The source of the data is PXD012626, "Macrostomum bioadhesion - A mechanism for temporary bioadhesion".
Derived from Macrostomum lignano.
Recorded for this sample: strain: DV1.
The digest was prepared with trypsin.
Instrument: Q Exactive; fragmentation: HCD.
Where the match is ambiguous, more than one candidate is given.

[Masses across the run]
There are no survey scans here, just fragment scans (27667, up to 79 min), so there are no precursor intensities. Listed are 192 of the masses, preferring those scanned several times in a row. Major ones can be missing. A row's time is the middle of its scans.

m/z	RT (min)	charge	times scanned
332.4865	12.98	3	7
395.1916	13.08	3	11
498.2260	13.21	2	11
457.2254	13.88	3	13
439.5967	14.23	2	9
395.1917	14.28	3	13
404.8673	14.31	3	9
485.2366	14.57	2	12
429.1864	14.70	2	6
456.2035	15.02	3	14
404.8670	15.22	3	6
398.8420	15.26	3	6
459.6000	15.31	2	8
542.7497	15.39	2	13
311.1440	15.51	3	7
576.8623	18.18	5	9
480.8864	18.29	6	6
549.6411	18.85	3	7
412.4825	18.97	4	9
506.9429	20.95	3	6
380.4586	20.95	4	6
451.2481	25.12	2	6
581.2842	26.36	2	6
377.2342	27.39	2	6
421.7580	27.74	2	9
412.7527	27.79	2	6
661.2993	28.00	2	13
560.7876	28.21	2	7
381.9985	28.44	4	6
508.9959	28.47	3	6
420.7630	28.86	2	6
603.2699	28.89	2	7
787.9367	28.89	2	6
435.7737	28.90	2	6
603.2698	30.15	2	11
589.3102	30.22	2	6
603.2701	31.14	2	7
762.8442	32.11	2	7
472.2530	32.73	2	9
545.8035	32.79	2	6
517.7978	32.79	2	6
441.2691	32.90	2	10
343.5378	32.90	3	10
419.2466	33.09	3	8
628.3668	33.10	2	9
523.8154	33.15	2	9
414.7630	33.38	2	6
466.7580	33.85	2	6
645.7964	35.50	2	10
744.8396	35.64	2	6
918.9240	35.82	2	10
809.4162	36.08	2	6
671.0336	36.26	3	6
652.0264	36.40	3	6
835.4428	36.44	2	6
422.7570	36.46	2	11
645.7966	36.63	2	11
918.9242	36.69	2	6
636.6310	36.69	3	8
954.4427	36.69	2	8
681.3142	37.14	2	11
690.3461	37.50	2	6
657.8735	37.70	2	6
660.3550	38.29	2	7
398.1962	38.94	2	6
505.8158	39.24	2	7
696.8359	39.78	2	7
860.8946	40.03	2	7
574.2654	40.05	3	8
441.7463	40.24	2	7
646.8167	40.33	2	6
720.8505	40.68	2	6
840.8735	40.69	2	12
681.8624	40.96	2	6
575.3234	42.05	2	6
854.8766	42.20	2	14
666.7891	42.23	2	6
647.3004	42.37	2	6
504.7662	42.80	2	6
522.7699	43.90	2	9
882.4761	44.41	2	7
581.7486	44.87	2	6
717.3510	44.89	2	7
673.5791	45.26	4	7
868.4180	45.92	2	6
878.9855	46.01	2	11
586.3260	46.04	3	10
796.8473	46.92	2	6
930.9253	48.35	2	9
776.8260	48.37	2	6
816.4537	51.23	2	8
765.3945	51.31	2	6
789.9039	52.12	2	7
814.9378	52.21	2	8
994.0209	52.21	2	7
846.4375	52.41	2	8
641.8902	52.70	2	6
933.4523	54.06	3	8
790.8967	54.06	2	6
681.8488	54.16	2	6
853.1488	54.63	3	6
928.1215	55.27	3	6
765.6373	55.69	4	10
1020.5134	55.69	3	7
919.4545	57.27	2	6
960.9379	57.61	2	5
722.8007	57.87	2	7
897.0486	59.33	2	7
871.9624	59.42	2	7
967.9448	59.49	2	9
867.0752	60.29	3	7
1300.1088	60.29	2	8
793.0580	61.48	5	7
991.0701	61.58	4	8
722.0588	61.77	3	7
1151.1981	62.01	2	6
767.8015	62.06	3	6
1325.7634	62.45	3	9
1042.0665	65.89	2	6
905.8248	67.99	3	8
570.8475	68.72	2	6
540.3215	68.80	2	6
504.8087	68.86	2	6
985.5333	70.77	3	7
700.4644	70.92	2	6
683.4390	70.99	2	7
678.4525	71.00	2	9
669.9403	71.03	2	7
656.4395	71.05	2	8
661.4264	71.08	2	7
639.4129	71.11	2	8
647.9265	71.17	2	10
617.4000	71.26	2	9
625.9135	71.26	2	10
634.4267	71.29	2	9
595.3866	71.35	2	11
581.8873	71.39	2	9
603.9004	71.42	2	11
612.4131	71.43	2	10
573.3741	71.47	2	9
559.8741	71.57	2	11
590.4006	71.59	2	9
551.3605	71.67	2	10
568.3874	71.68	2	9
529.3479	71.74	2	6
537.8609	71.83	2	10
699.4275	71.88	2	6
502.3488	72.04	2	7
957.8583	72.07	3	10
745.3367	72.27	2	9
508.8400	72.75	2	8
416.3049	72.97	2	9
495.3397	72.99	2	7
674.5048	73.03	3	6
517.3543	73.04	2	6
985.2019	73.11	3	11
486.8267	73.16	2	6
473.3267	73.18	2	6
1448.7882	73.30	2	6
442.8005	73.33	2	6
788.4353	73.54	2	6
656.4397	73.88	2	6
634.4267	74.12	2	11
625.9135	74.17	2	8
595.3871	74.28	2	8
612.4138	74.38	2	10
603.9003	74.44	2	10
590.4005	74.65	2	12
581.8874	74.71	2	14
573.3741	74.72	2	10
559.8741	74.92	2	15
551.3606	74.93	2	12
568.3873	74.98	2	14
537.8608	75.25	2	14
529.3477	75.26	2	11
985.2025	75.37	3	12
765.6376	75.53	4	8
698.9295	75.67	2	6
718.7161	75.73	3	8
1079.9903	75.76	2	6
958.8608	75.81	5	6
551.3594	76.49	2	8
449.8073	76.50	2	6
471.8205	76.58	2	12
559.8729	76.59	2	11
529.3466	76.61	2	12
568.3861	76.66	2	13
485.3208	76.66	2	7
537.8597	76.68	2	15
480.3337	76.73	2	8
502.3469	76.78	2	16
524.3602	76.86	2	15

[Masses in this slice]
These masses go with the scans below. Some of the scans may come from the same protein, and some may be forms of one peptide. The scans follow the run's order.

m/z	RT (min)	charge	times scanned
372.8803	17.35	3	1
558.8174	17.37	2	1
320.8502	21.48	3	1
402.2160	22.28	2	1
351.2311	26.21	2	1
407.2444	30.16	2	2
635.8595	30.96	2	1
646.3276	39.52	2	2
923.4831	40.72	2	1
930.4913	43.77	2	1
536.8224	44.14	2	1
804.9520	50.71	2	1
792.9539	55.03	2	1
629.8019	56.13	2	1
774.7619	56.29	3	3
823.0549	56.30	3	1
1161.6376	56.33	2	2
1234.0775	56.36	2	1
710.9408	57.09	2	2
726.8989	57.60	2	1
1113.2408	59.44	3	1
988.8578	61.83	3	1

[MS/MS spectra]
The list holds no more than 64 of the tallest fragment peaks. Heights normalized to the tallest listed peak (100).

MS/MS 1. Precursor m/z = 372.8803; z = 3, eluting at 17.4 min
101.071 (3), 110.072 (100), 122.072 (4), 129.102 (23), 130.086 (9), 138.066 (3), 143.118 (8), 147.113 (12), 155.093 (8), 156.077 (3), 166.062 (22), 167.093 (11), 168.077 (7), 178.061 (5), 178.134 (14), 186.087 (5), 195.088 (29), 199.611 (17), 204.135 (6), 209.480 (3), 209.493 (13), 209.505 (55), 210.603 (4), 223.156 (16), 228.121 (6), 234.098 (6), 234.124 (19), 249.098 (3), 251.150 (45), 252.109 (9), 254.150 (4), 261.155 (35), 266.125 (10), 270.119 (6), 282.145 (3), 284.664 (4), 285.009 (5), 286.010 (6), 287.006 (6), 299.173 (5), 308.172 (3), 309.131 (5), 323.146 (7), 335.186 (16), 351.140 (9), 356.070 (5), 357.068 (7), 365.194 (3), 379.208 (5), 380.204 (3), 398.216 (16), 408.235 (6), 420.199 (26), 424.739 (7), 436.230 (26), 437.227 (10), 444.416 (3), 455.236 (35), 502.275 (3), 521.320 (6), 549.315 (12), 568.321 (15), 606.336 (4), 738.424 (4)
Fragment assignments: 147.113 y_1 +K, 204.135 y_2 +G, 261.155 y_3 +G, 398.216 y_4 +H, 199.611 y_4^2, 455.236 y_5 +G, 228.121 y_5^2, 568.321 y_6 +I, 284.664 y_6^2, 738.424 y_8 +GL, 502.275 y_10^2 +HQ, 335.186 y_10^3, 251.150 b_2 +LH, 379.208 b_3 +Q, 436.230 b_4 +G, 549.315 b_5 +L, 129.102 y_1-18, 130.086 y_1-17, 380.204 y_4-18, 223.156 a_2, 408.235 a_4, 521.320 a_5, 167.093 GH-28 internal, 186.087 QG internal, 195.088 GH internal, 252.109 GHG internal, 266.125 HQ internal, 299.173 QGL internal, 308.172 IGH internal, 309.131 GHGG internal, 323.146 HQG internal, 365.194 IGHG internal, 101.071 imm(Q), 110.072 imm(H)
Best hit: LHQGLIGHGGK - 0.99

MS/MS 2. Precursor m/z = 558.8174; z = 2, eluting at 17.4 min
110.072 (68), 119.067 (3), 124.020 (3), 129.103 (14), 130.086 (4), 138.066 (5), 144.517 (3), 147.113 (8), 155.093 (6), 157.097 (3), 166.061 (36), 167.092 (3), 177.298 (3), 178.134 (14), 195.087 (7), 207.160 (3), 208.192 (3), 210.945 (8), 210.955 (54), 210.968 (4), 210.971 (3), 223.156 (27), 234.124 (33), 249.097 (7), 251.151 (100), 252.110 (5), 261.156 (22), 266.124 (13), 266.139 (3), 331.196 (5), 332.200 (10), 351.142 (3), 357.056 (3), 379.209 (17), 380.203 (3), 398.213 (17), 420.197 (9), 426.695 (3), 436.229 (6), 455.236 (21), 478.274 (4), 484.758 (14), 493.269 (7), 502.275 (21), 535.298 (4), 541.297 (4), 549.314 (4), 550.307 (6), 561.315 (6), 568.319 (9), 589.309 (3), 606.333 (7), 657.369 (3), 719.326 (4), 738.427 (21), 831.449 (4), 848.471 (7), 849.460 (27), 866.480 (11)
Same neutral mass as scan 1, at another charge and at about the same time. The peaks in common include that scan's b_5, y_1, y_3, y_4, y_5, y_6, y_8 and y_10^2.
Fragment assignments: 147.113 y_1 +K, 261.156 y_3 +GG, 398.213 y_4 +H, 455.236 y_5 +G, 568.319 y_6 +I, 738.427 y_8 +GL, 866.480 y_9 +Q, 502.275 y_10^2 +H, 251.151 b_2 +LH, 379.209 b_3 +Q, 436.229 b_4 +G, 549.314 b_5 +L, 129.103 y_1-18, 130.086 y_1-17, 380.203 y_4-18, 849.460 y_9-17, 223.156 a_2, 550.307 parent-17^2, 167.092 GH-28 internal, 195.087 GH internal, 252.110 GHG internal, 266.124 HQ internal, 110.072 imm(H)
Best hit: LHQGLIGHGGK - 0.99

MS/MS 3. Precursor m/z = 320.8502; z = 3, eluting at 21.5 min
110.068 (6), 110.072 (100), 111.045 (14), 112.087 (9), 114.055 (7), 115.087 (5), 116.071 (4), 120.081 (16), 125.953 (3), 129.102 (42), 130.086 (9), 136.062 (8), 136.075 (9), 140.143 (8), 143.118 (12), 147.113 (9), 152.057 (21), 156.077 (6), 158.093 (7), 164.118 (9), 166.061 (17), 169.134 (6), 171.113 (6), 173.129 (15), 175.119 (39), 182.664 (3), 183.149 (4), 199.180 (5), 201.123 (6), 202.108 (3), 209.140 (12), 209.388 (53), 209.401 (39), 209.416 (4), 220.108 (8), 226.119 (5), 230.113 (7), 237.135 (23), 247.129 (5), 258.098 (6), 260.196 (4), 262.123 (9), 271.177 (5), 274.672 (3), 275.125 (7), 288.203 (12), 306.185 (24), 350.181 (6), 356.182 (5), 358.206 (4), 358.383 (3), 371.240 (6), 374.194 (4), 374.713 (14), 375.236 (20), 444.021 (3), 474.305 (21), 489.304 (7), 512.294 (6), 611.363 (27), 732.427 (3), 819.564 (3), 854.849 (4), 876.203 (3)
Fragment assignments: 175.119 y_1 +R, 288.203 y_2 +L, 375.236 y_3 +S, 474.305 y_4 +V, 611.363 y_5 +H, 306.185 y_5^2, 374.713 y_6^2 +H, 114.055 b_1 +(ac)-A, 350.181 b_3 +VH, 158.093 y_1-17, 271.177 y_2-17, 358.206 y_3-17, 374.194 VHH internal, 110.072 imm(H), 112.087 imm(R-17)
Best hit: (ac)-AVHHVSLR - 0.99

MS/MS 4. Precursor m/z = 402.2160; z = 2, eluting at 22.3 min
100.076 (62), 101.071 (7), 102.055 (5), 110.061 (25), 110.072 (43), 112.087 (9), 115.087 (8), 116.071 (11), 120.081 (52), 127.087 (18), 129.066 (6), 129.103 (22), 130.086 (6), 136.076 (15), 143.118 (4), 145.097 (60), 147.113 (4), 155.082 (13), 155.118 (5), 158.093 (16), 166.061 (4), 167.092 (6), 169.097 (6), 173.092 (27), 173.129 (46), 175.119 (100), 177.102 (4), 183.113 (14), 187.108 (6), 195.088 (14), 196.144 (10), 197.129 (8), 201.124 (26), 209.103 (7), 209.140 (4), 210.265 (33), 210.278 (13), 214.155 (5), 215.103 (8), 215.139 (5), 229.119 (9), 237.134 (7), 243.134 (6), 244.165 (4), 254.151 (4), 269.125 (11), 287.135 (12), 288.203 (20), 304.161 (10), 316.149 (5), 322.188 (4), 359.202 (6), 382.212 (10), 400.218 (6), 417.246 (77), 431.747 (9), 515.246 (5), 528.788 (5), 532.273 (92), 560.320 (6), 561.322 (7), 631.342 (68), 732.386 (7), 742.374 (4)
Fragment assignments: 175.119 y_1 +R, 288.203 y_2 +I, 417.246 y_3 +E, 532.273 y_4 +D, 631.342 y_5 +V, 173.092 b_2 +TA, 158.093 y_1-17, 400.218 y_3-17, 515.246 y_4-17, 155.082 b_2-18, 254.151 b_3-18, 145.097 a_2, 244.165 a_3, 187.108 VD-28 internal, 215.103 VD internal, 215.139 EI-28 internal, 243.134 EI internal, 102.055 imm(E), 112.087 imm(R-17)
Best hit: TAVDEIR - 0.65; else SLADEIR - 0.25

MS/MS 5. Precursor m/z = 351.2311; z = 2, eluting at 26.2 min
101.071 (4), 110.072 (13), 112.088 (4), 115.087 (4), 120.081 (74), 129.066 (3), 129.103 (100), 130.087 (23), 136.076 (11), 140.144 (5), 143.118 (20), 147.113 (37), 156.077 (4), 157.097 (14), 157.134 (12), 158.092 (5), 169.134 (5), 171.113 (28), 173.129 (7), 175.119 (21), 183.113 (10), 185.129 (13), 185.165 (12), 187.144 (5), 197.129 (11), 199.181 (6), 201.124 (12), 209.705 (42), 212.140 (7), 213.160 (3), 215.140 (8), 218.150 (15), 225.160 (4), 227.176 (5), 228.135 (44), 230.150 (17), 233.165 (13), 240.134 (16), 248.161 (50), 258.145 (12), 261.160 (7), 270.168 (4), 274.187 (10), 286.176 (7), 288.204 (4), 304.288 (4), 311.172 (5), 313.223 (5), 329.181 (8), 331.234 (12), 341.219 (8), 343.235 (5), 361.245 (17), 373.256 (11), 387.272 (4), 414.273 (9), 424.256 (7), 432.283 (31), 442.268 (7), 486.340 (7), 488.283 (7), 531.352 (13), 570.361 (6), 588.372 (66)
Fragment assignments: 147.113 y_1 +K, 248.161 y_2 +T, 361.245 y_3 +L, 432.283 y_4 +A, 531.352 y_5 +V, 588.372 y_6 +G, 171.113 b_2 +LG, 341.219 b_4 +VA, 129.103 y_1-18, 130.087 y_1-17, 230.150 y_2-18, 343.235 y_3-18, 414.273 y_4-18, 570.361 y_6-18, 286.176 y_6-17^2, 143.118 a_2, 313.223 a_4, 228.135 GVA internal
Best hit: LGVALTK - 0.98

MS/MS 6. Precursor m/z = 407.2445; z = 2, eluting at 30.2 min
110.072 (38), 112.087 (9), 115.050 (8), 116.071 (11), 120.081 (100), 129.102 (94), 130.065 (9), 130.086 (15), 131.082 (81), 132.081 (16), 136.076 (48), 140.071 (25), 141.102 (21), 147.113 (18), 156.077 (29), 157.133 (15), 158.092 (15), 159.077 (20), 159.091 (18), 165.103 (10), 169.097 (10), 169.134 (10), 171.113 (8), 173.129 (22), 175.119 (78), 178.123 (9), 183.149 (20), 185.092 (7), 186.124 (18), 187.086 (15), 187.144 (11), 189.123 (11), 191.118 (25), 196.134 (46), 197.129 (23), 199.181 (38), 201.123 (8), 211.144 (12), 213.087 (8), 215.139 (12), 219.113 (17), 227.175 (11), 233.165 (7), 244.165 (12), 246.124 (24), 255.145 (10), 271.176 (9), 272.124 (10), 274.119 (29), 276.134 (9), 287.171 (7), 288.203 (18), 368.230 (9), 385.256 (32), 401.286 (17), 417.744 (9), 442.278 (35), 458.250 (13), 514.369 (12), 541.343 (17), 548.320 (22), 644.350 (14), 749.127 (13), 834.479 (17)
Fragment assignments: none
Best hit: none found

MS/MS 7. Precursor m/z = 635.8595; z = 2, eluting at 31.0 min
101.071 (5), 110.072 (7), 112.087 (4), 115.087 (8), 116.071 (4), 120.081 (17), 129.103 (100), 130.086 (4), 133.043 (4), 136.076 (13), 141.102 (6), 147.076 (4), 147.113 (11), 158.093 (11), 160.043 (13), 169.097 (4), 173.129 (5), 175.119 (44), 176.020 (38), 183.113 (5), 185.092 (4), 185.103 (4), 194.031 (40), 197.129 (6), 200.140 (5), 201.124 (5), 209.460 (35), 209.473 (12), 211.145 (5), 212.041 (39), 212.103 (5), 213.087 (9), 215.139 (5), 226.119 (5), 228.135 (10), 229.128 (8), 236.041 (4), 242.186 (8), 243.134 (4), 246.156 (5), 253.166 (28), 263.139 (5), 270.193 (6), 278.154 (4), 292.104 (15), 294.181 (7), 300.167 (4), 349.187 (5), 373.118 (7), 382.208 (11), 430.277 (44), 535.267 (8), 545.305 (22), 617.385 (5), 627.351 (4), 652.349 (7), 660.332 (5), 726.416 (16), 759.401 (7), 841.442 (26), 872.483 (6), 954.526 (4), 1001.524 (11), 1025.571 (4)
Fragment assignments: 175.119 y_1 +R, 246.156 y_2 +A, 430.277 y_4 +LA, 545.305 y_5 +D, 660.332 y_6 +D, 759.401 y_7 +V, 872.483 y_8 +I, 1001.524 y_9 +E, 270.193 b_2 +IR, 726.416 b_6, 841.442 b_7 +D, 954.526 b_8 +L, 1025.571 b_9 +A, 158.093 y_1-17, 229.128 y_2-17, 300.167 y_3-17, 253.166 b_2-17, 382.208 b_3-17, 627.351 parent-17^2, 112.087 imm(R-17)
Best hit: IREIVDDLAAR - 0.99

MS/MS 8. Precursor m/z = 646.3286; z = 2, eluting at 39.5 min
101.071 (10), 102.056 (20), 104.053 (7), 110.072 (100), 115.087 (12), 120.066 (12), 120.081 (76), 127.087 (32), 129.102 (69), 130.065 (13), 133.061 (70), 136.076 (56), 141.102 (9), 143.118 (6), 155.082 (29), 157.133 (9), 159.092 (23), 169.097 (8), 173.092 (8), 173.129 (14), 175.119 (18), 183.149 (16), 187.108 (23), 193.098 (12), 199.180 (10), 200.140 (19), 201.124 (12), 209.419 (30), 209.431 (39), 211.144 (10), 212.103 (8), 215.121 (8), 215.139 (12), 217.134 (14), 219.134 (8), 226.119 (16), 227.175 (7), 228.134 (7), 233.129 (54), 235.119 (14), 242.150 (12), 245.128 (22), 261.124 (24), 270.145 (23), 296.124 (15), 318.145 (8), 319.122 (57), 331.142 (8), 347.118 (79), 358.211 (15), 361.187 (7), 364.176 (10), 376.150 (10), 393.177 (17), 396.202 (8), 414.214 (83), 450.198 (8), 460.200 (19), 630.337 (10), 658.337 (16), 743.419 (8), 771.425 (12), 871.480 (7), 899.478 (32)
Fragment assignments: 133.061 y_1 +N, 296.124 y_2 +Y, 393.177 y_3 +P, 450.198 y_4 +G, 414.214 b_3 +IYH, 658.337 b_5 +PF, 771.425 b_6 +I, 899.478 b_8 +AG, 376.150 y_3-17, 396.202 b_3-18, 630.337 a_5, 871.480 a_8, 226.119 AGP internal, 242.150 IAG internal, 318.145 GPY internal, 358.211 PFI internal, 110.072 imm(H), 120.081 imm(F), 136.076 imm(Y)
Best hit: IYHPFIAGPYN - 0.99

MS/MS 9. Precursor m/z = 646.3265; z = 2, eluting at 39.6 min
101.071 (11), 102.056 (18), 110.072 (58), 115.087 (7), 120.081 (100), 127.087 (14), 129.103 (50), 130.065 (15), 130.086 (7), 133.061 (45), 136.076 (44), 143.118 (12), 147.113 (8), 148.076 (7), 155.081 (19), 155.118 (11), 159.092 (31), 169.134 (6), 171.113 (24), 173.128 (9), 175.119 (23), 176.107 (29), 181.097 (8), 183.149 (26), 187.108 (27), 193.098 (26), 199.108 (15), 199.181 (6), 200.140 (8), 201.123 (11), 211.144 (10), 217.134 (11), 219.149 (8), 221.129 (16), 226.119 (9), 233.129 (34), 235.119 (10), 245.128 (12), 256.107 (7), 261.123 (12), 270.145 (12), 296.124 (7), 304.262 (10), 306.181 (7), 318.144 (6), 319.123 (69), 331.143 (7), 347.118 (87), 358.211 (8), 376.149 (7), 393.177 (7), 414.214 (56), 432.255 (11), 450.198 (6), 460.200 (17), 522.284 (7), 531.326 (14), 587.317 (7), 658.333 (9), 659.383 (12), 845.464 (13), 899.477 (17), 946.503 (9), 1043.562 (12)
Same precursor as scan 8 and at about the same time. Recurring here: that scan's b_3, b_5, b_8, y_1, y_2, y_3 and y_4.
Fragment assignments: 133.061 y_1 +N, 296.124 y_2 +Y, 393.177 y_3 +P, 450.198 y_4 +G, 414.214 b_3 +IYH, 658.333 b_5 +PF, 899.477 b_8 +IAG, 376.149 y_3-17, 226.119 AGP internal, 318.144 GPY internal, 358.211 PFI internal, 110.072 imm(H), 120.081 imm(F), 136.076 imm(Y)
Best hit: IYHPFIAGPYN - 0.99

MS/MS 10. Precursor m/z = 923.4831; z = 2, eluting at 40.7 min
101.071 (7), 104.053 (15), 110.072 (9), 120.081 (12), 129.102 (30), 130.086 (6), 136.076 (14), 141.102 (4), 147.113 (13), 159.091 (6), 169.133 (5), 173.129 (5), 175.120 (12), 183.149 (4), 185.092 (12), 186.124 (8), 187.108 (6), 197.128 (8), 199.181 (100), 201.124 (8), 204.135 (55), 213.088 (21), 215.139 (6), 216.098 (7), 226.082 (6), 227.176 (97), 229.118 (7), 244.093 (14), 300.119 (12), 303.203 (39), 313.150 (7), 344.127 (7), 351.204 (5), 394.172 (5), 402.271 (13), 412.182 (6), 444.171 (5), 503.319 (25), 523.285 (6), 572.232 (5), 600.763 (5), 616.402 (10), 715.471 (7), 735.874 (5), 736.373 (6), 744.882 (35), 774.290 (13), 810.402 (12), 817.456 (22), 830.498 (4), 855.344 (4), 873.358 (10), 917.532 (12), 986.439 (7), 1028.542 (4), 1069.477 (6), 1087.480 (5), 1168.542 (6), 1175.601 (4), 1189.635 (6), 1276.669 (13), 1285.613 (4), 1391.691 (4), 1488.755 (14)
Fragment assignments: 147.113 y_1 +K, 204.135 y_2 +G, 303.203 y_3 +V, 402.271 y_4 +V, 503.319 y_5 +T, 616.402 y_6 +I, 715.471 y_7 +V, 830.498 y_8 +D, 917.532 y_9 +S, 1189.635 y_12 +GSQ, 1276.669 y_13 +S, 1391.691 y_14 +D, 1488.755 y_15 +P, 744.882 y_15^2, 810.402 y_16^2 +M, 227.176 b_2 +II, 129.102 y_1-18, 130.086 y_1-17, 186.124 y_2-18, 187.108 y_2-17, 735.874 y_15-18^2, 736.373 y_15-17^2, 199.181 a_2, 173.129 TV-28 internal, 185.092 PD-28 internal, 197.128 IT-18 internal, 201.124 TV internal, 213.088 PD internal, 215.139 IT internal, 216.098 SQ internal, 300.119 PDS internal, 344.127 MPD internal, 444.171 PDSGS internal, 572.232 PDSGSQ internal, 101.071 imm(Q), 104.053 imm(M)
Best hit: IIMPDSGSQSDVITVVGK - 0.99

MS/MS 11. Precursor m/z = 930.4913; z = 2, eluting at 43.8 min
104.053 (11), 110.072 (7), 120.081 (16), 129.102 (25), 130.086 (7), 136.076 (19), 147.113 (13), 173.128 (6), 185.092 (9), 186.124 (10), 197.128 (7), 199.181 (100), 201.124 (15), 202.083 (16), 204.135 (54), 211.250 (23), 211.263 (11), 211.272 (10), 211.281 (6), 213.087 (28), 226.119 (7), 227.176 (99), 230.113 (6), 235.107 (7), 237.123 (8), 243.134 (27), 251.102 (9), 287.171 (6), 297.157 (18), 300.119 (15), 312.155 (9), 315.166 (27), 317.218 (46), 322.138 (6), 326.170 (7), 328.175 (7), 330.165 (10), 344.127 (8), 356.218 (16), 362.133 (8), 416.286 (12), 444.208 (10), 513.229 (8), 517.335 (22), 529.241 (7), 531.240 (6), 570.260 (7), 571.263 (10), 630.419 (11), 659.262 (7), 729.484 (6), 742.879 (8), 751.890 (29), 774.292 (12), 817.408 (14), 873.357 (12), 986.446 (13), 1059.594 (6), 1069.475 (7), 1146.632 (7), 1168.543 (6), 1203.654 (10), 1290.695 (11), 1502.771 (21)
Fragment assignments: 147.113 y_1 +K, 204.135 y_2 +G, 317.218 y_3 +I, 416.286 y_4 +V, 517.335 y_5 +T, 630.419 y_6 +I, 729.484 y_7 +V, 1059.594 y_10 +QSD, 1146.632 y_11 +S, 1203.654 y_12 +G, 1290.695 y_13 +S, 1502.771 y_15 +PD, 751.890 y_15^2, 817.408 y_16^2 +M, 227.176 b_2 +II, 129.102 y_1-18, 130.086 y_1-17, 186.124 y_2-18, 742.879 y_15-18^2, 199.181 a_2, 173.128 TV-28 internal, 185.092 PD-28 internal, 201.124 TV internal, 213.087 PD internal, 300.119 PDS internal, 344.127 MPD internal, 104.053 imm(M)
Best hit: IIMPDSGSQSDVITVIGK - 0.99

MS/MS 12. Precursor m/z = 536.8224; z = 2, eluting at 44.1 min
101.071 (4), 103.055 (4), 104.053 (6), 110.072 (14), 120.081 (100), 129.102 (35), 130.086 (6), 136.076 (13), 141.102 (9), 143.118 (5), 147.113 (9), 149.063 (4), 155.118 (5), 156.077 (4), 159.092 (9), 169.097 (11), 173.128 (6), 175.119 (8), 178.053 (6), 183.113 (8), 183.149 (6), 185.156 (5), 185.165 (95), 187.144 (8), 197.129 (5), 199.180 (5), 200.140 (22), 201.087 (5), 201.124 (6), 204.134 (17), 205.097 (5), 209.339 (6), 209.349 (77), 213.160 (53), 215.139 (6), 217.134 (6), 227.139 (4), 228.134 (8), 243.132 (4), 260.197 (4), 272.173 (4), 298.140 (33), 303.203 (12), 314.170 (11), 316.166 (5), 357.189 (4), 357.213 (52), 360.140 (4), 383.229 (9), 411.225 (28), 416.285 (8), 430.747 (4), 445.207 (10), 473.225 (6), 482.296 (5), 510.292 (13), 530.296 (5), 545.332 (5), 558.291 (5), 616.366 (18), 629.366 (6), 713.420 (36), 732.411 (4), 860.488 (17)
Fragment assignments: 147.113 y_1 +K, 204.134 y_2 +G, 303.203 y_3 +V, 416.285 y_4 +I, 545.332 y_5 +E, 616.366 y_6 +A, 713.420 y_7 +P, 357.213 y_7^2, 860.488 y_8 +F, 430.747 y_8^2, 213.160 b_2 +LV, 129.102 y_1-18, 130.086 y_1-17, 185.165 a_2, 141.102 PA-28 internal, 169.097 PA internal, 201.087 AE internal, 215.139 EI-28 internal, 243.132 EI internal, 298.140 PAE internal, 314.170 AEI internal, 316.166 FPA internal, 411.225 PAEI internal, 445.207 FPAE internal, 510.292 PAEIV internal, 120.081 imm(F)
Best hit: LVFPAEIVGK - 0.99

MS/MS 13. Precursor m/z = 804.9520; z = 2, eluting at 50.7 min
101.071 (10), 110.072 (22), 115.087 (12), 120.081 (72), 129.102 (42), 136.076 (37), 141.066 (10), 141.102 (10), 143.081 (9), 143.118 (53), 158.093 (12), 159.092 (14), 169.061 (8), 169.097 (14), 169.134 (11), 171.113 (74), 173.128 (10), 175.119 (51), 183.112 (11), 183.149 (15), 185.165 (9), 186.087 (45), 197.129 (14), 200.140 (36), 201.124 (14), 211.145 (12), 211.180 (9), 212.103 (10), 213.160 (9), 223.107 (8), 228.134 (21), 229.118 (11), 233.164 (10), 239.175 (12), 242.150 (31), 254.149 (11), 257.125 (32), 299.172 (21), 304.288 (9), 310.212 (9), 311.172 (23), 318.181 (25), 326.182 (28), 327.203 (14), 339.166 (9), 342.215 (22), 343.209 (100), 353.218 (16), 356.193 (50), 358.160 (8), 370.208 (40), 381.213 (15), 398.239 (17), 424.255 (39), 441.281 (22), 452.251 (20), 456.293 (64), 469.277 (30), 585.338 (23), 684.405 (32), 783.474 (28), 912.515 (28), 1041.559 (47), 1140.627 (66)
Fragment assignments: 175.119 y_1 +R, 343.209 y_3 +PA, 456.293 y_4 +I, 585.338 y_5 +E, 684.405 y_6 +V, 783.474 y_7 +V, 912.515 y_8 +E, 1041.559 y_9 +E, 1140.627 y_10 +V, 171.113 b_2 +VA, 242.150 b_3 +A, 356.193 b_4 +N, 469.277 b_5 +I, 158.093 y_1-17, 326.182 y_3-17, 339.166 b_4-17, 452.251 b_5-17, 143.118 a_2, 441.281 a_5, 115.087 AA-28 internal, 141.102 PA-28 internal, 143.081 AA internal, 169.097 PA internal, 183.149 IP-28 internal, 185.165 IV-28 internal, 186.087 AN internal, 200.140 NI-28 internal, 201.124 VE-28 internal, 211.145 IP internal, 213.160 IV internal, 228.134 NI internal, 229.118 VE internal, 257.125 AAN internal, 299.172 ANI internal, 327.203 NIV internal, 358.160 VEE internal, 370.208 AANI internal, 398.239 ANIV internal
Best hit: VAANIVEEVVEIPAR - 0.99

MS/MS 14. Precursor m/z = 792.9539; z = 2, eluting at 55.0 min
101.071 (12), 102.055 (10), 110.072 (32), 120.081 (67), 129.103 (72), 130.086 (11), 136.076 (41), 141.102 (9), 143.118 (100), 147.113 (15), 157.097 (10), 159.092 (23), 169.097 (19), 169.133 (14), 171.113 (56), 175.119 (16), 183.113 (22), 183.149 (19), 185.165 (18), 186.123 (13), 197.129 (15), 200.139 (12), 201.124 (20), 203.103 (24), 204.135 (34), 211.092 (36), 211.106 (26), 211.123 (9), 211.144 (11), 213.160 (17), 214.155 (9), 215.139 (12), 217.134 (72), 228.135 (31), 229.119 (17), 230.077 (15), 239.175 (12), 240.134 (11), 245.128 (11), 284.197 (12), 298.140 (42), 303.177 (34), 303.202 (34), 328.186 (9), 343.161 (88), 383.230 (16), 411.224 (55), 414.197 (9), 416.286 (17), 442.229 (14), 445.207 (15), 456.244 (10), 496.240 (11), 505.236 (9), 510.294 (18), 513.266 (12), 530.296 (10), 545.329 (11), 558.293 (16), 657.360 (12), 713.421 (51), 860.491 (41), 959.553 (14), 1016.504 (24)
Compared with scan 12, this peptide measures about 512.26 Da heavier. Shared peaks include scan 12's y_1, y_2, y_3, y_4, y_5, y_7 and y_8.
Fragment assignments: 147.113 y_1 +K, 204.135 y_2 +G, 303.202 y_3 +V, 416.286 y_4 +I, 545.329 y_5 +E, 713.421 y_7 +PA, 860.491 y_8 +F, 959.553 y_9 +V, 171.113 b_2 +AV, 284.197 b_3 +L, 513.266 b_5 +ND, 129.103 y_1-18, 130.086 y_1-17, 186.123 y_2-18, 496.240 b_5-17, 143.118 a_2, 298.140 PAE internal, 328.186 DLV internal, 343.161 LND internal, 411.224 PAEI internal, 442.229 VLND internal, 445.207 FPAE internal, 456.244 LNDL internal, 510.294 PAEIV internal, 102.055 imm(E), 120.081 imm(F)
Best hit: AVLNDLVFPAEIVGK - 0.99

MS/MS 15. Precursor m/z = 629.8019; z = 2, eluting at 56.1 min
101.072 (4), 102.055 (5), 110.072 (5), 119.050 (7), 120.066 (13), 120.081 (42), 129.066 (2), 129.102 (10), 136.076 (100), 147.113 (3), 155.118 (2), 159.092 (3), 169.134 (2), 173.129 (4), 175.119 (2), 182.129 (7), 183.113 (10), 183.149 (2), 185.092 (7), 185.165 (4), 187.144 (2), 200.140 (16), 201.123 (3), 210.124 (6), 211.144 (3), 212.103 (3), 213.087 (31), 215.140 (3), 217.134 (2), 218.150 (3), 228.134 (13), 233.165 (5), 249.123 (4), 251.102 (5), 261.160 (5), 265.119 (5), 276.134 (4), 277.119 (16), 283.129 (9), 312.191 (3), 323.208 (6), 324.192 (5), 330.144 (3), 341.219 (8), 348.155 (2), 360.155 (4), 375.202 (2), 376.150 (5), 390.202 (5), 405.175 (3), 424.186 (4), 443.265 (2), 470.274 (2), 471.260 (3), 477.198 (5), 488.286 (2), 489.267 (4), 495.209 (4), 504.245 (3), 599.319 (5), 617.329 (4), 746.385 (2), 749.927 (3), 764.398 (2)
Fragment assignments: 120.066 y_1 +T, 283.129 y_2 +Y, 495.209 y_4 +PD, 228.134 b_2 +QV, 341.219 b_3 +I, 488.286 b_4 +F, 617.329 b_5 +E, 764.398 b_6 +F, 102.055 y_1-18, 265.119 y_2-18, 477.198 y_4-18, 210.124 b_2-18, 323.208 b_3-18, 324.192 b_3-17, 470.274 b_4-18, 471.260 b_4-17, 599.319 b_5-18, 746.385 b_6-18, 101.072 a_1, 200.140 a_2, 185.092 PD-28 internal, 213.087 PD internal, 233.165 IF-28 internal, 249.123 FE-28 internal, 261.160 IF internal, 277.119 FE internal, 360.155 FPD internal, 376.150 PDY internal, 390.202 IFE internal, 424.186 FEF internal, 489.267 VIFE internal, 120.081 imm(F), 136.076 imm(Y)
Best hit: QVIFEFPDYT - 0.99

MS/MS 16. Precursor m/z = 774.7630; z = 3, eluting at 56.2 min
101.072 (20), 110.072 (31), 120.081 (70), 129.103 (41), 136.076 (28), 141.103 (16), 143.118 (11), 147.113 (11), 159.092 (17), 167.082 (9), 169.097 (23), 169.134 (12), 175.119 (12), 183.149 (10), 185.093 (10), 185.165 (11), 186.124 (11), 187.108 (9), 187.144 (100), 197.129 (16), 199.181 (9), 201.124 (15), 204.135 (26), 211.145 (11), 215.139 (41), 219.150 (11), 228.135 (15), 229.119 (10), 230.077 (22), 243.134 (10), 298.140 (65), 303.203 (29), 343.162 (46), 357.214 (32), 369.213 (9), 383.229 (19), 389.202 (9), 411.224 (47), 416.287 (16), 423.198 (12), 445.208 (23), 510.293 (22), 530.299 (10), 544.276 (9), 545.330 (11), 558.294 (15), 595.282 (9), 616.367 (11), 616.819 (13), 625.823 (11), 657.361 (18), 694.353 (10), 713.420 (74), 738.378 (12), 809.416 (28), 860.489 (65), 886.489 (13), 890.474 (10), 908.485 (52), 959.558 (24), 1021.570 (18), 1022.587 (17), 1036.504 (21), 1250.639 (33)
Against scan 14, this peptide measures about 737.37 Da heavier. Recurring here: scan 14's y_1, y_2, y_3, y_4, y_5, y_7, y_8 and y_9. Shifted by that mass: that scan's b_2 to 908.485 (b_9 here), b_3 to 1021.570 (b_10 here), b_5 to 1250.639 (b_12 here).
Fragment assignments: 147.113 y_1 +K, 204.135 y_2 +G, 303.203 y_3 +V, 416.287 y_4 +I, 545.330 y_5 +E, 616.367 y_6 +A, 713.420 y_7 +P, 357.214 y_7^2, 860.489 y_8 +F, 959.558 y_9 +V, 215.139 b_2 +TL, 738.378 b_7, 809.416 b_8 +A, 908.485 b_9 +V, 1021.570 b_10 +L, 1250.639 b_12 +ND, 625.823 b_12^2, 129.103 y_1-18, 186.124 y_2-18, 187.108 y_2-17, 197.129 b_2-18, 369.213 b_4-18, 890.474 b_9-18, 616.819 b_12-18^2, 187.144 a_2, 141.103 PA-28 internal, 169.097 PA internal, 201.124 DL-28 internal, 228.135 LN internal, 229.119 DL internal, 230.077 ND internal, 243.134 EI internal, 298.140 PAE internal, 343.162 LND internal, 411.224 PAEI internal, 423.198 AVHD internal, 445.208 FPAE internal, 510.293 PAEIV internal, 110.072 imm(H), 120.081 imm(F)
Best hit: TLTAVHDAVLNDLVFPAEIVGK - 0.99

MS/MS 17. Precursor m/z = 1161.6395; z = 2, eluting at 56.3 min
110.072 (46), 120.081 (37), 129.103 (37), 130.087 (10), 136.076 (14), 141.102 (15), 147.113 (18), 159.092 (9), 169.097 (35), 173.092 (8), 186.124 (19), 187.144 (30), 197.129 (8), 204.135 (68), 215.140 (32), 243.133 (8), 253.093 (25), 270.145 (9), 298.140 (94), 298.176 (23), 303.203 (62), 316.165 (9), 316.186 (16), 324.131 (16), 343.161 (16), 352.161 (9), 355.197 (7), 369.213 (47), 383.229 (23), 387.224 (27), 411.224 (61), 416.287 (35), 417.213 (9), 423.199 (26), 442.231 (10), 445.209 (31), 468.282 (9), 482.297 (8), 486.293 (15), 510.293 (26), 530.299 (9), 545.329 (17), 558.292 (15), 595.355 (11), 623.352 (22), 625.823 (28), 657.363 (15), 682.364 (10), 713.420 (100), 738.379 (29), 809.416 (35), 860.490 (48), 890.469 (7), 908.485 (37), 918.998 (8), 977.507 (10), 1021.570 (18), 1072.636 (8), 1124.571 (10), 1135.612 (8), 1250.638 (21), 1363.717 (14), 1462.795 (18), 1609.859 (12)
Same neutral mass as scan 16, in a different charge state and at about the same time. The peaks in common include that scan's b_12^2, y_1, y_2, y_3, y_4, y_5, y_7 and y_8.
Fragment assignments: 147.113 y_1 +K, 204.135 y_2 +G, 303.203 y_3 +V, 416.287 y_4 +I, 545.329 y_5 +E, 713.420 y_7 +PA, 860.490 y_8 +F, 1072.636 y_10 +LV, 918.998 y_17^2, 215.140 b_2 +TL, 316.186 b_3 +T, 387.224 b_4 +A, 486.293 b_5 +V, 623.352 b_6 +H, 738.379 b_7 +D, 809.416 b_8 +A, 908.485 b_9 +V, 1021.570 b_10 +L, 1135.612 b_11 +N, 1250.638 b_12 +D, 625.823 b_12^2, 1363.717 b_13 +L, 682.364 b_13^2, 1462.795 b_14 +V, 1609.859 b_15 +F, 129.103 y_1-18, 130.087 y_1-17, 186.124 y_2-18, 197.129 b_2-18, 298.176 b_3-18, 369.213 b_4-18, 468.282 b_5-18, 890.469 b_9-18, 187.144 a_2, 595.355 a_6, 141.102 PA-28 internal, 169.097 PA internal, 173.092 TA internal, 243.133 EI internal, 253.093 HD internal, 298.140 PAE internal, 316.165 FPA internal, 324.131 HDA internal, 343.161 LND internal, 352.161 VHD internal, 411.224 PAEI internal, 423.199 AVHD internal, 442.231 VLND internal, 445.209 FPAE internal, 510.293 PAEIV internal, 110.072 imm(H), 120.081 imm(F)
Best hit: TLTAVHDAVLNDLVFPAEIVGK - 0.99

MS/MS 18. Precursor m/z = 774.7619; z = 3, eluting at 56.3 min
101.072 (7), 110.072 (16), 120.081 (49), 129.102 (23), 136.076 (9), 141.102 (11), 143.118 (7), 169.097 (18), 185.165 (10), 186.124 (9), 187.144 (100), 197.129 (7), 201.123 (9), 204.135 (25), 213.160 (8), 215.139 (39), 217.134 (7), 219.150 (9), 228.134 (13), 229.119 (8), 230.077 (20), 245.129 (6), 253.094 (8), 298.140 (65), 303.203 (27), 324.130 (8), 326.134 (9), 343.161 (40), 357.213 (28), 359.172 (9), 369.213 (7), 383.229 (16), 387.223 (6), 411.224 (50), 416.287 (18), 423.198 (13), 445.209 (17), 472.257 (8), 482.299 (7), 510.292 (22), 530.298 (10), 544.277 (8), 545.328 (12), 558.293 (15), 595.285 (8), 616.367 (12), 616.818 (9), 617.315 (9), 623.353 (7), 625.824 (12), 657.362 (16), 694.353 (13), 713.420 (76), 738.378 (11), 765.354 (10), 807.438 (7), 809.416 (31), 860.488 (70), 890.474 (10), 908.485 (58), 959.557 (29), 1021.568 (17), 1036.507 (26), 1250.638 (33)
The same neutral mass as scan 17, in a different charge state and at about the same time. Shared peaks include scan 17's b_12, b_12^2, y_2, y_3, y_4, y_5, y_7 and y_8.
Fragment assignments: 204.135 y_2 +GK, 303.203 y_3 +V, 416.287 y_4 +I, 545.328 y_5 +E, 616.367 y_6 +A, 713.420 y_7 +P, 357.213 y_7^2, 860.488 y_8 +F, 959.557 y_9 +V, 215.139 b_2 +TL, 387.223 b_4 +TA, 623.353 b_6 +VH, 738.378 b_7 +D, 809.416 b_8 +A, 908.485 b_9 +V, 1021.568 b_10 +L, 1250.638 b_12 +ND, 625.824 b_12^2, 129.102 y_1-18, 186.124 y_2-18, 197.129 b_2-18, 369.213 b_4-18, 890.474 b_9-18, 616.818 b_12-18^2, 617.315 b_12-17^2, 187.144 a_2, 141.102 PA-28 internal, 169.097 PA internal, 185.165 VL-28 internal, 201.123 DL-28 internal, 213.160 VL internal, 217.134 FP-28 internal, 228.134 LN internal, 229.119 DL internal, 230.077 ND internal, 245.129 FP internal, 253.094 HD internal, 298.140 PAE internal, 324.130 HDA internal, 343.161 LND internal, 411.224 PAEI internal, 423.198 AVHD internal, 445.209 FPAE internal, 510.292 PAEIV internal, 110.072 imm(H), 120.081 imm(F)
Best hit: TLTAVHDAVLNDLVFPAEIVGK - 0.99

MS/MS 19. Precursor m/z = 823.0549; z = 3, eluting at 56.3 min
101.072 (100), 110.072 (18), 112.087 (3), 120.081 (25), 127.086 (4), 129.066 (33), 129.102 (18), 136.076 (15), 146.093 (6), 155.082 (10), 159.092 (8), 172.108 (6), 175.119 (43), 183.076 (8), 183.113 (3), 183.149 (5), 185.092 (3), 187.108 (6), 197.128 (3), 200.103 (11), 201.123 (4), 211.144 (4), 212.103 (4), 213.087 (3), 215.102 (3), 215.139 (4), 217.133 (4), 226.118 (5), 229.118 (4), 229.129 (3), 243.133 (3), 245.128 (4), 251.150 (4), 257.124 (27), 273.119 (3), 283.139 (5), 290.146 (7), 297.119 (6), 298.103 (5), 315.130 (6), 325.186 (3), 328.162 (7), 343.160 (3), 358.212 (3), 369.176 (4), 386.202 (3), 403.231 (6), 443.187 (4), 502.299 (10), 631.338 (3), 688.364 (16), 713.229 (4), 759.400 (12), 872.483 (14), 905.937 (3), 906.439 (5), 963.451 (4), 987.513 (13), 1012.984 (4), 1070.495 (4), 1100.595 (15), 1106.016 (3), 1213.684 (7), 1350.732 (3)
Fragment assignments: 175.119 y_1 +R, 290.146 y_2 +D, 403.231 y_3 +I, 502.299 y_4 +V, 631.338 y_5 +E, 688.364 y_6 +G, 759.400 y_7 +A, 872.483 y_8 +L, 987.513 y_9 +D, 1100.595 y_10 +L, 1213.684 y_11 +L, 1350.732 y_12 +H, 905.937 y_16^2, 963.451 y_17^2 +D, 1012.984 y_18^2 +V, 1070.495 y_19^2 +D, 1106.016 y_20^2 +A, 129.066 b_2 +GA, 257.124 b_3 +Q, 328.162 b_4 +A, 443.187 b_5 +D, 273.119 y_2-17, 386.202 y_3-17, 101.072 a_2, 229.129 a_3, 172.108 AQ-28 internal, 187.108 DV-28 internal, 200.103 AQ internal, 201.123 LD-28 internal, 215.102 DV internal, 229.118 LD internal, 251.150 HL internal, 315.130 QAD internal, 110.072 imm(H), 112.087 imm(R-17), 906.439 y_16^2+i
Best hit: GAQADVDNAC(cam)DHLLDLAGEVIDR - 0.99

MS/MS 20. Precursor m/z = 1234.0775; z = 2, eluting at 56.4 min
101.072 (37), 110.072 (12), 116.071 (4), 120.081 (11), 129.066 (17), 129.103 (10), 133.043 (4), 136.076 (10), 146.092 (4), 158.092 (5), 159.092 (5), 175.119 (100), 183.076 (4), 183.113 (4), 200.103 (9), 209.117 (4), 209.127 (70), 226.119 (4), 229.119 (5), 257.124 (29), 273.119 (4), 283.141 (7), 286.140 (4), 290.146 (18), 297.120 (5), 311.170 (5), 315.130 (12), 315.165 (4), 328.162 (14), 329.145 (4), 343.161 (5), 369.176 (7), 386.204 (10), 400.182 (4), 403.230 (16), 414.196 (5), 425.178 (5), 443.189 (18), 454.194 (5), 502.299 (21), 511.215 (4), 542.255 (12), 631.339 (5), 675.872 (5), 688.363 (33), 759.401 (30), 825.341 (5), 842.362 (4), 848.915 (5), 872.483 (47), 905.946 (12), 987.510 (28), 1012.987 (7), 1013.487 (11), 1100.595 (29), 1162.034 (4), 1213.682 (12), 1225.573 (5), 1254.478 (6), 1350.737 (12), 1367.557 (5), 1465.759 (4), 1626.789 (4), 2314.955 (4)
Same neutral mass as scan 19, at another charge and at about the same time. The peaks in common include that scan's y_7, y_8, y_9, y_10, y_11, y_12, y_16^2 and y_18^2.
Fragment assignments: 175.119 y_1 +R, 290.146 y_2 +D, 403.230 y_3 +I, 502.299 y_4 +V, 631.339 y_5 +E, 688.363 y_6 +G, 759.401 y_7 +A, 872.483 y_8 +L, 987.510 y_9 +D, 1100.595 y_10 +L, 1213.682 y_11 +L, 1350.737 y_12 +H, 675.872 y_12^2, 1465.759 y_13 +D, 848.915 y_15^2 +AC(cam), 905.946 y_16^2 +N, 1012.987 y_18^2 +VD, 129.066 b_2 +GA, 257.124 b_3 +Q, 328.162 b_4 +A, 443.189 b_5 +D, 542.255 b_6 +V, 842.362 b_9 +DNA, 1254.478 b_12 +C(cam)DH, 1367.557 b_13 +L, 158.092 y_1-17, 273.119 y_2-17, 386.204 y_3-17, 425.178 b_5-18, 825.341 b_9-17, 101.072 a_2, 1225.573 parent-17^2, 200.103 AQ internal, 229.119 LD internal, 286.140 ADV internal, 315.130 QAD internal, 329.145 VDN internal, 400.182 VDNA internal, 414.196 QADV internal, 110.072 imm(H), 133.043 imm(C(cam)), 1013.487 y_18^2+i
Best hit: GAQADVDNAC(cam)DHLLDLAGEVIDR - 0.99

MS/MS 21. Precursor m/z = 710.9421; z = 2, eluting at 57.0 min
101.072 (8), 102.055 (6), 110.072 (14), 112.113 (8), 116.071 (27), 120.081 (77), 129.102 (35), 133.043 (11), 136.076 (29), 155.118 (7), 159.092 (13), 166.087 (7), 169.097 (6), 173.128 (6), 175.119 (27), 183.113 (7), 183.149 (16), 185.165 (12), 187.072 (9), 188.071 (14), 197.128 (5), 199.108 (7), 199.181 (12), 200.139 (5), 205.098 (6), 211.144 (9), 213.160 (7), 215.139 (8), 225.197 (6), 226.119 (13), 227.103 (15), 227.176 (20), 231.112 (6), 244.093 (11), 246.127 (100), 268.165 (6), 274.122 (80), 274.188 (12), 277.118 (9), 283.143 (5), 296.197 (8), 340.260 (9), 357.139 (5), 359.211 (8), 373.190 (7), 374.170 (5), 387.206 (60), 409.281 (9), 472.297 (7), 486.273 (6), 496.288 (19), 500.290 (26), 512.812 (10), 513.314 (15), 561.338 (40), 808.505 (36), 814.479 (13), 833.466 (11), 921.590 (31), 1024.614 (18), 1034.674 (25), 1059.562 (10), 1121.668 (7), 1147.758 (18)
Fragment assignments: 175.119 y_1 +R, 513.314 y_4 +PQL, 808.505 y_7 +VPV, 921.590 y_8 +L, 1034.674 y_9 +L, 1147.758 y_10 +I, 274.122 b_2 +C(cam)I, 387.206 b_3 +I, 500.290 b_4 +L, 496.288 y_4-17, 133.043 a_1, 246.127 a_2, 359.211 a_3, 472.297 a_4, 185.165 LV-28 internal, 197.128 VP internal, 199.181 II-28 internal, 213.160 LV internal, 226.119 PQ internal, 227.176 II internal, 296.197 VPV internal, 340.260 IIL internal, 409.281 LVPV internal, 101.072 imm(Q)
Best hit: C(cam)IILLVPVPQLR - 0.99

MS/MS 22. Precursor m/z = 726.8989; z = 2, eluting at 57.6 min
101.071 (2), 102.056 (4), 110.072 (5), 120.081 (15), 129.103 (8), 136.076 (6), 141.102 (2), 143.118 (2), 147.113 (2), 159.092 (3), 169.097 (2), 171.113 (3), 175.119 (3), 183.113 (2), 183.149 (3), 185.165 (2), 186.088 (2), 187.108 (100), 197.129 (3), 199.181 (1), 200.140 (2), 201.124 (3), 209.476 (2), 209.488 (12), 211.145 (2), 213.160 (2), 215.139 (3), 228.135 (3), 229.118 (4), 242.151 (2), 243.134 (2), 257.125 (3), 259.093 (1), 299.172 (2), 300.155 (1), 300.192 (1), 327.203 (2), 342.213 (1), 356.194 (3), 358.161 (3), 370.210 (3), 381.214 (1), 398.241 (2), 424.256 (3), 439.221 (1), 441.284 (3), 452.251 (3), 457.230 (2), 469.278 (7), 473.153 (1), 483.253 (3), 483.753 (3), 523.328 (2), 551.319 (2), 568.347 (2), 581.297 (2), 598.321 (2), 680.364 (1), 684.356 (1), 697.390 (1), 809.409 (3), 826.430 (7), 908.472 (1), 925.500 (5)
Compared with scan 13, this peptide measures about 156.11 Da lighter. Recurring here: that scan's b_2, b_3, b_4 and b_5. Moved by the same mass: that scan's y_3 to 187.108 (y_2 here), y_4 to 300.192 (y_3 here).
Fragment assignments: 187.108 y_2 +PA, 300.192 y_3 +I, 171.113 b_2 +VA, 242.151 b_3 +A, 356.194 b_4 +N, 469.278 b_5 +I, 568.347 b_6 +V, 697.390 b_7 +E, 826.430 b_8 +E, 925.500 b_9 +V, 169.097 y_2-18, 452.251 b_5-17, 551.319 b_6-17, 680.364 b_7-17, 809.409 b_8-17, 908.472 b_9-17, 143.118 a_2, 441.284 a_5, 183.149 IP-28 internal, 185.165 IV-28 internal, 186.088 AN internal, 200.140 NI-28 internal, 201.124 VE-28 internal, 211.145 IP internal, 213.160 IV internal, 215.139 EI-28 internal, 228.135 NI internal, 229.118 VE internal, 243.134 EI internal, 257.125 AAN internal, 259.093 EE internal, 299.172 ANI internal, 327.203 NIV internal, 358.161 VEE internal, 370.210 AANI internal, 398.241 ANIV internal, 457.230 VEEV internal, 102.056 imm(E)
Best hit: VAANIVEEVVEIPA - 0.99

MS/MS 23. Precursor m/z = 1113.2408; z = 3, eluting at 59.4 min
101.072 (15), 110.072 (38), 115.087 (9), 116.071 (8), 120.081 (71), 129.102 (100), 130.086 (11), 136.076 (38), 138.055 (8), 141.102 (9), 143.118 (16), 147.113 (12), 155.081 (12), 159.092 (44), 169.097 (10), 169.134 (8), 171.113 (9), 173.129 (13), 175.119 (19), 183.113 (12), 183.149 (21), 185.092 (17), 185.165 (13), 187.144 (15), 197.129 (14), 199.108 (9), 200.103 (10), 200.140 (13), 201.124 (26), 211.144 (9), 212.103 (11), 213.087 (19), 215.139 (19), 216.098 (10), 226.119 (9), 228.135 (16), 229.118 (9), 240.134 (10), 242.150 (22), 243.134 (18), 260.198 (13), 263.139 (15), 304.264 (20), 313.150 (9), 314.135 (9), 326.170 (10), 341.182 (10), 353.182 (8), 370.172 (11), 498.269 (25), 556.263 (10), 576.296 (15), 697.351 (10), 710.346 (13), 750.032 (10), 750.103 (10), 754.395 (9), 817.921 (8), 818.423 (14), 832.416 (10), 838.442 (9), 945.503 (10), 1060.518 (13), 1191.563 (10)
Fragment assignments: 147.113 y_1 +K, 260.198 y_2 +L, 576.296 y_5 +NSD, 832.416 y_7 +QQ, 945.503 y_8 +L, 1060.518 y_9 +D, 1191.563 y_10 +M, 498.269 b_6, 710.346 b_8 +PD, 838.442 b_9 +K, 697.351 b_14^2, 817.921 b_16^2 +LQ, 129.102 y_1-18, 130.086 y_1-17, 169.097 b_2-17, 101.072 imm(Q), 818.423 b_16^2+i
Best hit: KGPGSAPDKPTDLELQVAQTLMDLQQNSDLK - 0.90

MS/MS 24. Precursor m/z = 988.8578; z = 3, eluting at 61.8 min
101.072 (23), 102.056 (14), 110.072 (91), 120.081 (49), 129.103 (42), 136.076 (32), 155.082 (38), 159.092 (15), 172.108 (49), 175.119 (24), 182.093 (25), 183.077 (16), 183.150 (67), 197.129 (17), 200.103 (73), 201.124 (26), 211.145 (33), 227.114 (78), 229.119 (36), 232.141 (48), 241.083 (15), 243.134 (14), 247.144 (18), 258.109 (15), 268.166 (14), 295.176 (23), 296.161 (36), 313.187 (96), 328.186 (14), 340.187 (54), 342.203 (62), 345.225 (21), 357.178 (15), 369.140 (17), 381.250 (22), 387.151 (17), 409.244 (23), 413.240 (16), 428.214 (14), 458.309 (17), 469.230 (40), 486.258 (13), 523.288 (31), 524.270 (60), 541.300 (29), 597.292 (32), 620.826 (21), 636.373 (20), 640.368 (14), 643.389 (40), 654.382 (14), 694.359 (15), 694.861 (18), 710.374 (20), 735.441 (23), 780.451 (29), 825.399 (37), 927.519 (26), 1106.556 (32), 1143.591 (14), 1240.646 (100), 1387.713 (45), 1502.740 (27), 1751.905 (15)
Fragment assignments: 175.119 y_1 +R, 232.141 y_2 +G, 345.225 y_3 +I, 458.309 y_4 +L, 643.389 y_6 +GQ, 780.451 y_7 +H, 927.519 y_8 +F, 1143.591 y_10 +SE, 1240.646 y_11 +P, 620.826 y_11^2, 1387.713 y_12 +F, 694.359 y_12^2, 1502.740 y_13 +D, 1106.556 y_19^2, 200.103 b_2 +QA, 313.187 b_3 +L, 541.300 b_5 +LD, 654.382 b_6 +L, 182.093 b_2-18, 183.077 b_2-17, 295.176 b_3-18, 296.161 b_3-17, 409.244 b_4-17, 523.288 b_5-18, 524.270 b_5-17, 636.373 b_6-18, 735.441 b_7-18, 101.072 a_1, 172.108 a_2, 183.150 PI-28 internal, 197.129 VP internal, 201.124 LD-28 internal, 211.145 PI internal, 229.119 LD internal, 243.134 IE internal, 258.109 EQ internal, 328.186 DLV internal, 340.187 PIE internal, 342.203 LLD internal, 357.178 QLD internal, 369.140 EEQ-18 internal, 387.151 EEQ internal, 413.240 ALLD internal, 469.230 PIEE internal, 597.292 PIEEQ internal, 710.374 PIEEQL internal, 102.056 imm(E), 110.072 imm(H), 120.081 imm(F), 694.861 y_12^2+i
Best hit: QALLDLVPIEEQLDFPSEFHGQLIGR - 0.99

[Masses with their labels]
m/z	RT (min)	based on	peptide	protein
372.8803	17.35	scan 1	LHQGLIGHGGK	K Homology domain-containing protein (A0A267FWT4)
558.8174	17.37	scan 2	LHQGLIGHGGK	K Homology domain-containing protein (A0A267FWT4)
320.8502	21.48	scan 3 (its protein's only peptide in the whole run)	(ac)-AVHHVSLR	PDZ domain-containing protein (A0A267FTE1) (rests on one peptide)
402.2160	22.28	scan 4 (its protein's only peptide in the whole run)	TAVDEIR (uncertain)	I/LWEQ domain-containing protein (A0A1I8ICI7), if the peptide is right (rests on one peptide)
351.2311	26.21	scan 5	LGVALTK	K Homology domain-containing protein (A0A267FWT4)
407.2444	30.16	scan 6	no label	-
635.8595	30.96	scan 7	IREIVDDLAAR	K Homology domain-containing protein (A0A267FWT4)
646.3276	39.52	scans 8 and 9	IYHPFIAGPYN	K Homology domain-containing protein (A0A267FWT4)
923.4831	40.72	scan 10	IIMPDSGSQSDVITVVGK	K Homology domain-containing protein (A0A267FWT4)
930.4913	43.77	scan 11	IIMPDSGSQSDVITVIGK	a variant or close relative of K Homology domain-containing protein (A0A267FWT4)
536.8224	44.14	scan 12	LVFPAEIVGK	40S ribosomal protein S7 (A0A267H1R3)
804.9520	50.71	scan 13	VAANIVEEVVEIPAR	K Homology domain-containing protein (A0A267FWT4)
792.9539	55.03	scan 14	AVLNDLVFPAEIVGK	40S ribosomal protein S7 (A0A267H1R3)
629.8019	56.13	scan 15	QVIFEFPDYT	40S ribosomal protein S7 (A0A267H1R3)
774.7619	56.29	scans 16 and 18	TLTAVHDAVLNDLVFPAEIVGK	40S ribosomal protein S7 (A0A267H1R3)
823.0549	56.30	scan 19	GAQADVDNAC(cam)DHLLDLAGEVIDR	K Homology domain-containing protein (A0A267FWT4)
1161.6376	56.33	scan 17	TLTAVHDAVLNDLVFPAEIVGK	40S ribosomal protein S7 (A0A267H1R3)
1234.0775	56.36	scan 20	GAQADVDNAC(cam)DHLLDLAGEVIDR	K Homology domain-containing protein (A0A267FWT4)
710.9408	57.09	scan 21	C(cam)IILLVPVPQLR	40S ribosomal protein S7 (A0A267H1R3)
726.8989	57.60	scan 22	VAANIVEEVVEIPA	K Homology domain-containing protein (A0A267FWT4)
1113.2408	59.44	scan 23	KGPGSAPDKPTDLELQVAQTLMDLQQNSDLK	40S ribosomal protein S7 (A0A267H1R3)
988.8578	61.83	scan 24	QALLDLVPIEEQLDFPSEFHGQLIGR	K Homology domain-containing protein (A0A267FWT4)

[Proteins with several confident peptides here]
- Scans 1, 2, 5, 7, 8, 9, 10, 11, 13, 19, 20, 22 and 24: 10 peptides of K Homology domain-containing protein (BOX15_Mlig028018g2, A0A267FWT4) or of its close relatives.
- Scans 12, 14, 15, 16, 17, 18, 21 and 23: 6 peptides of 40S ribosomal protein S7 (BOX15_Mlig026494g2, A0A267H1R3). These scans cover residues 27-57, 79-90, 141-162 and 204-213 of its 214 residues.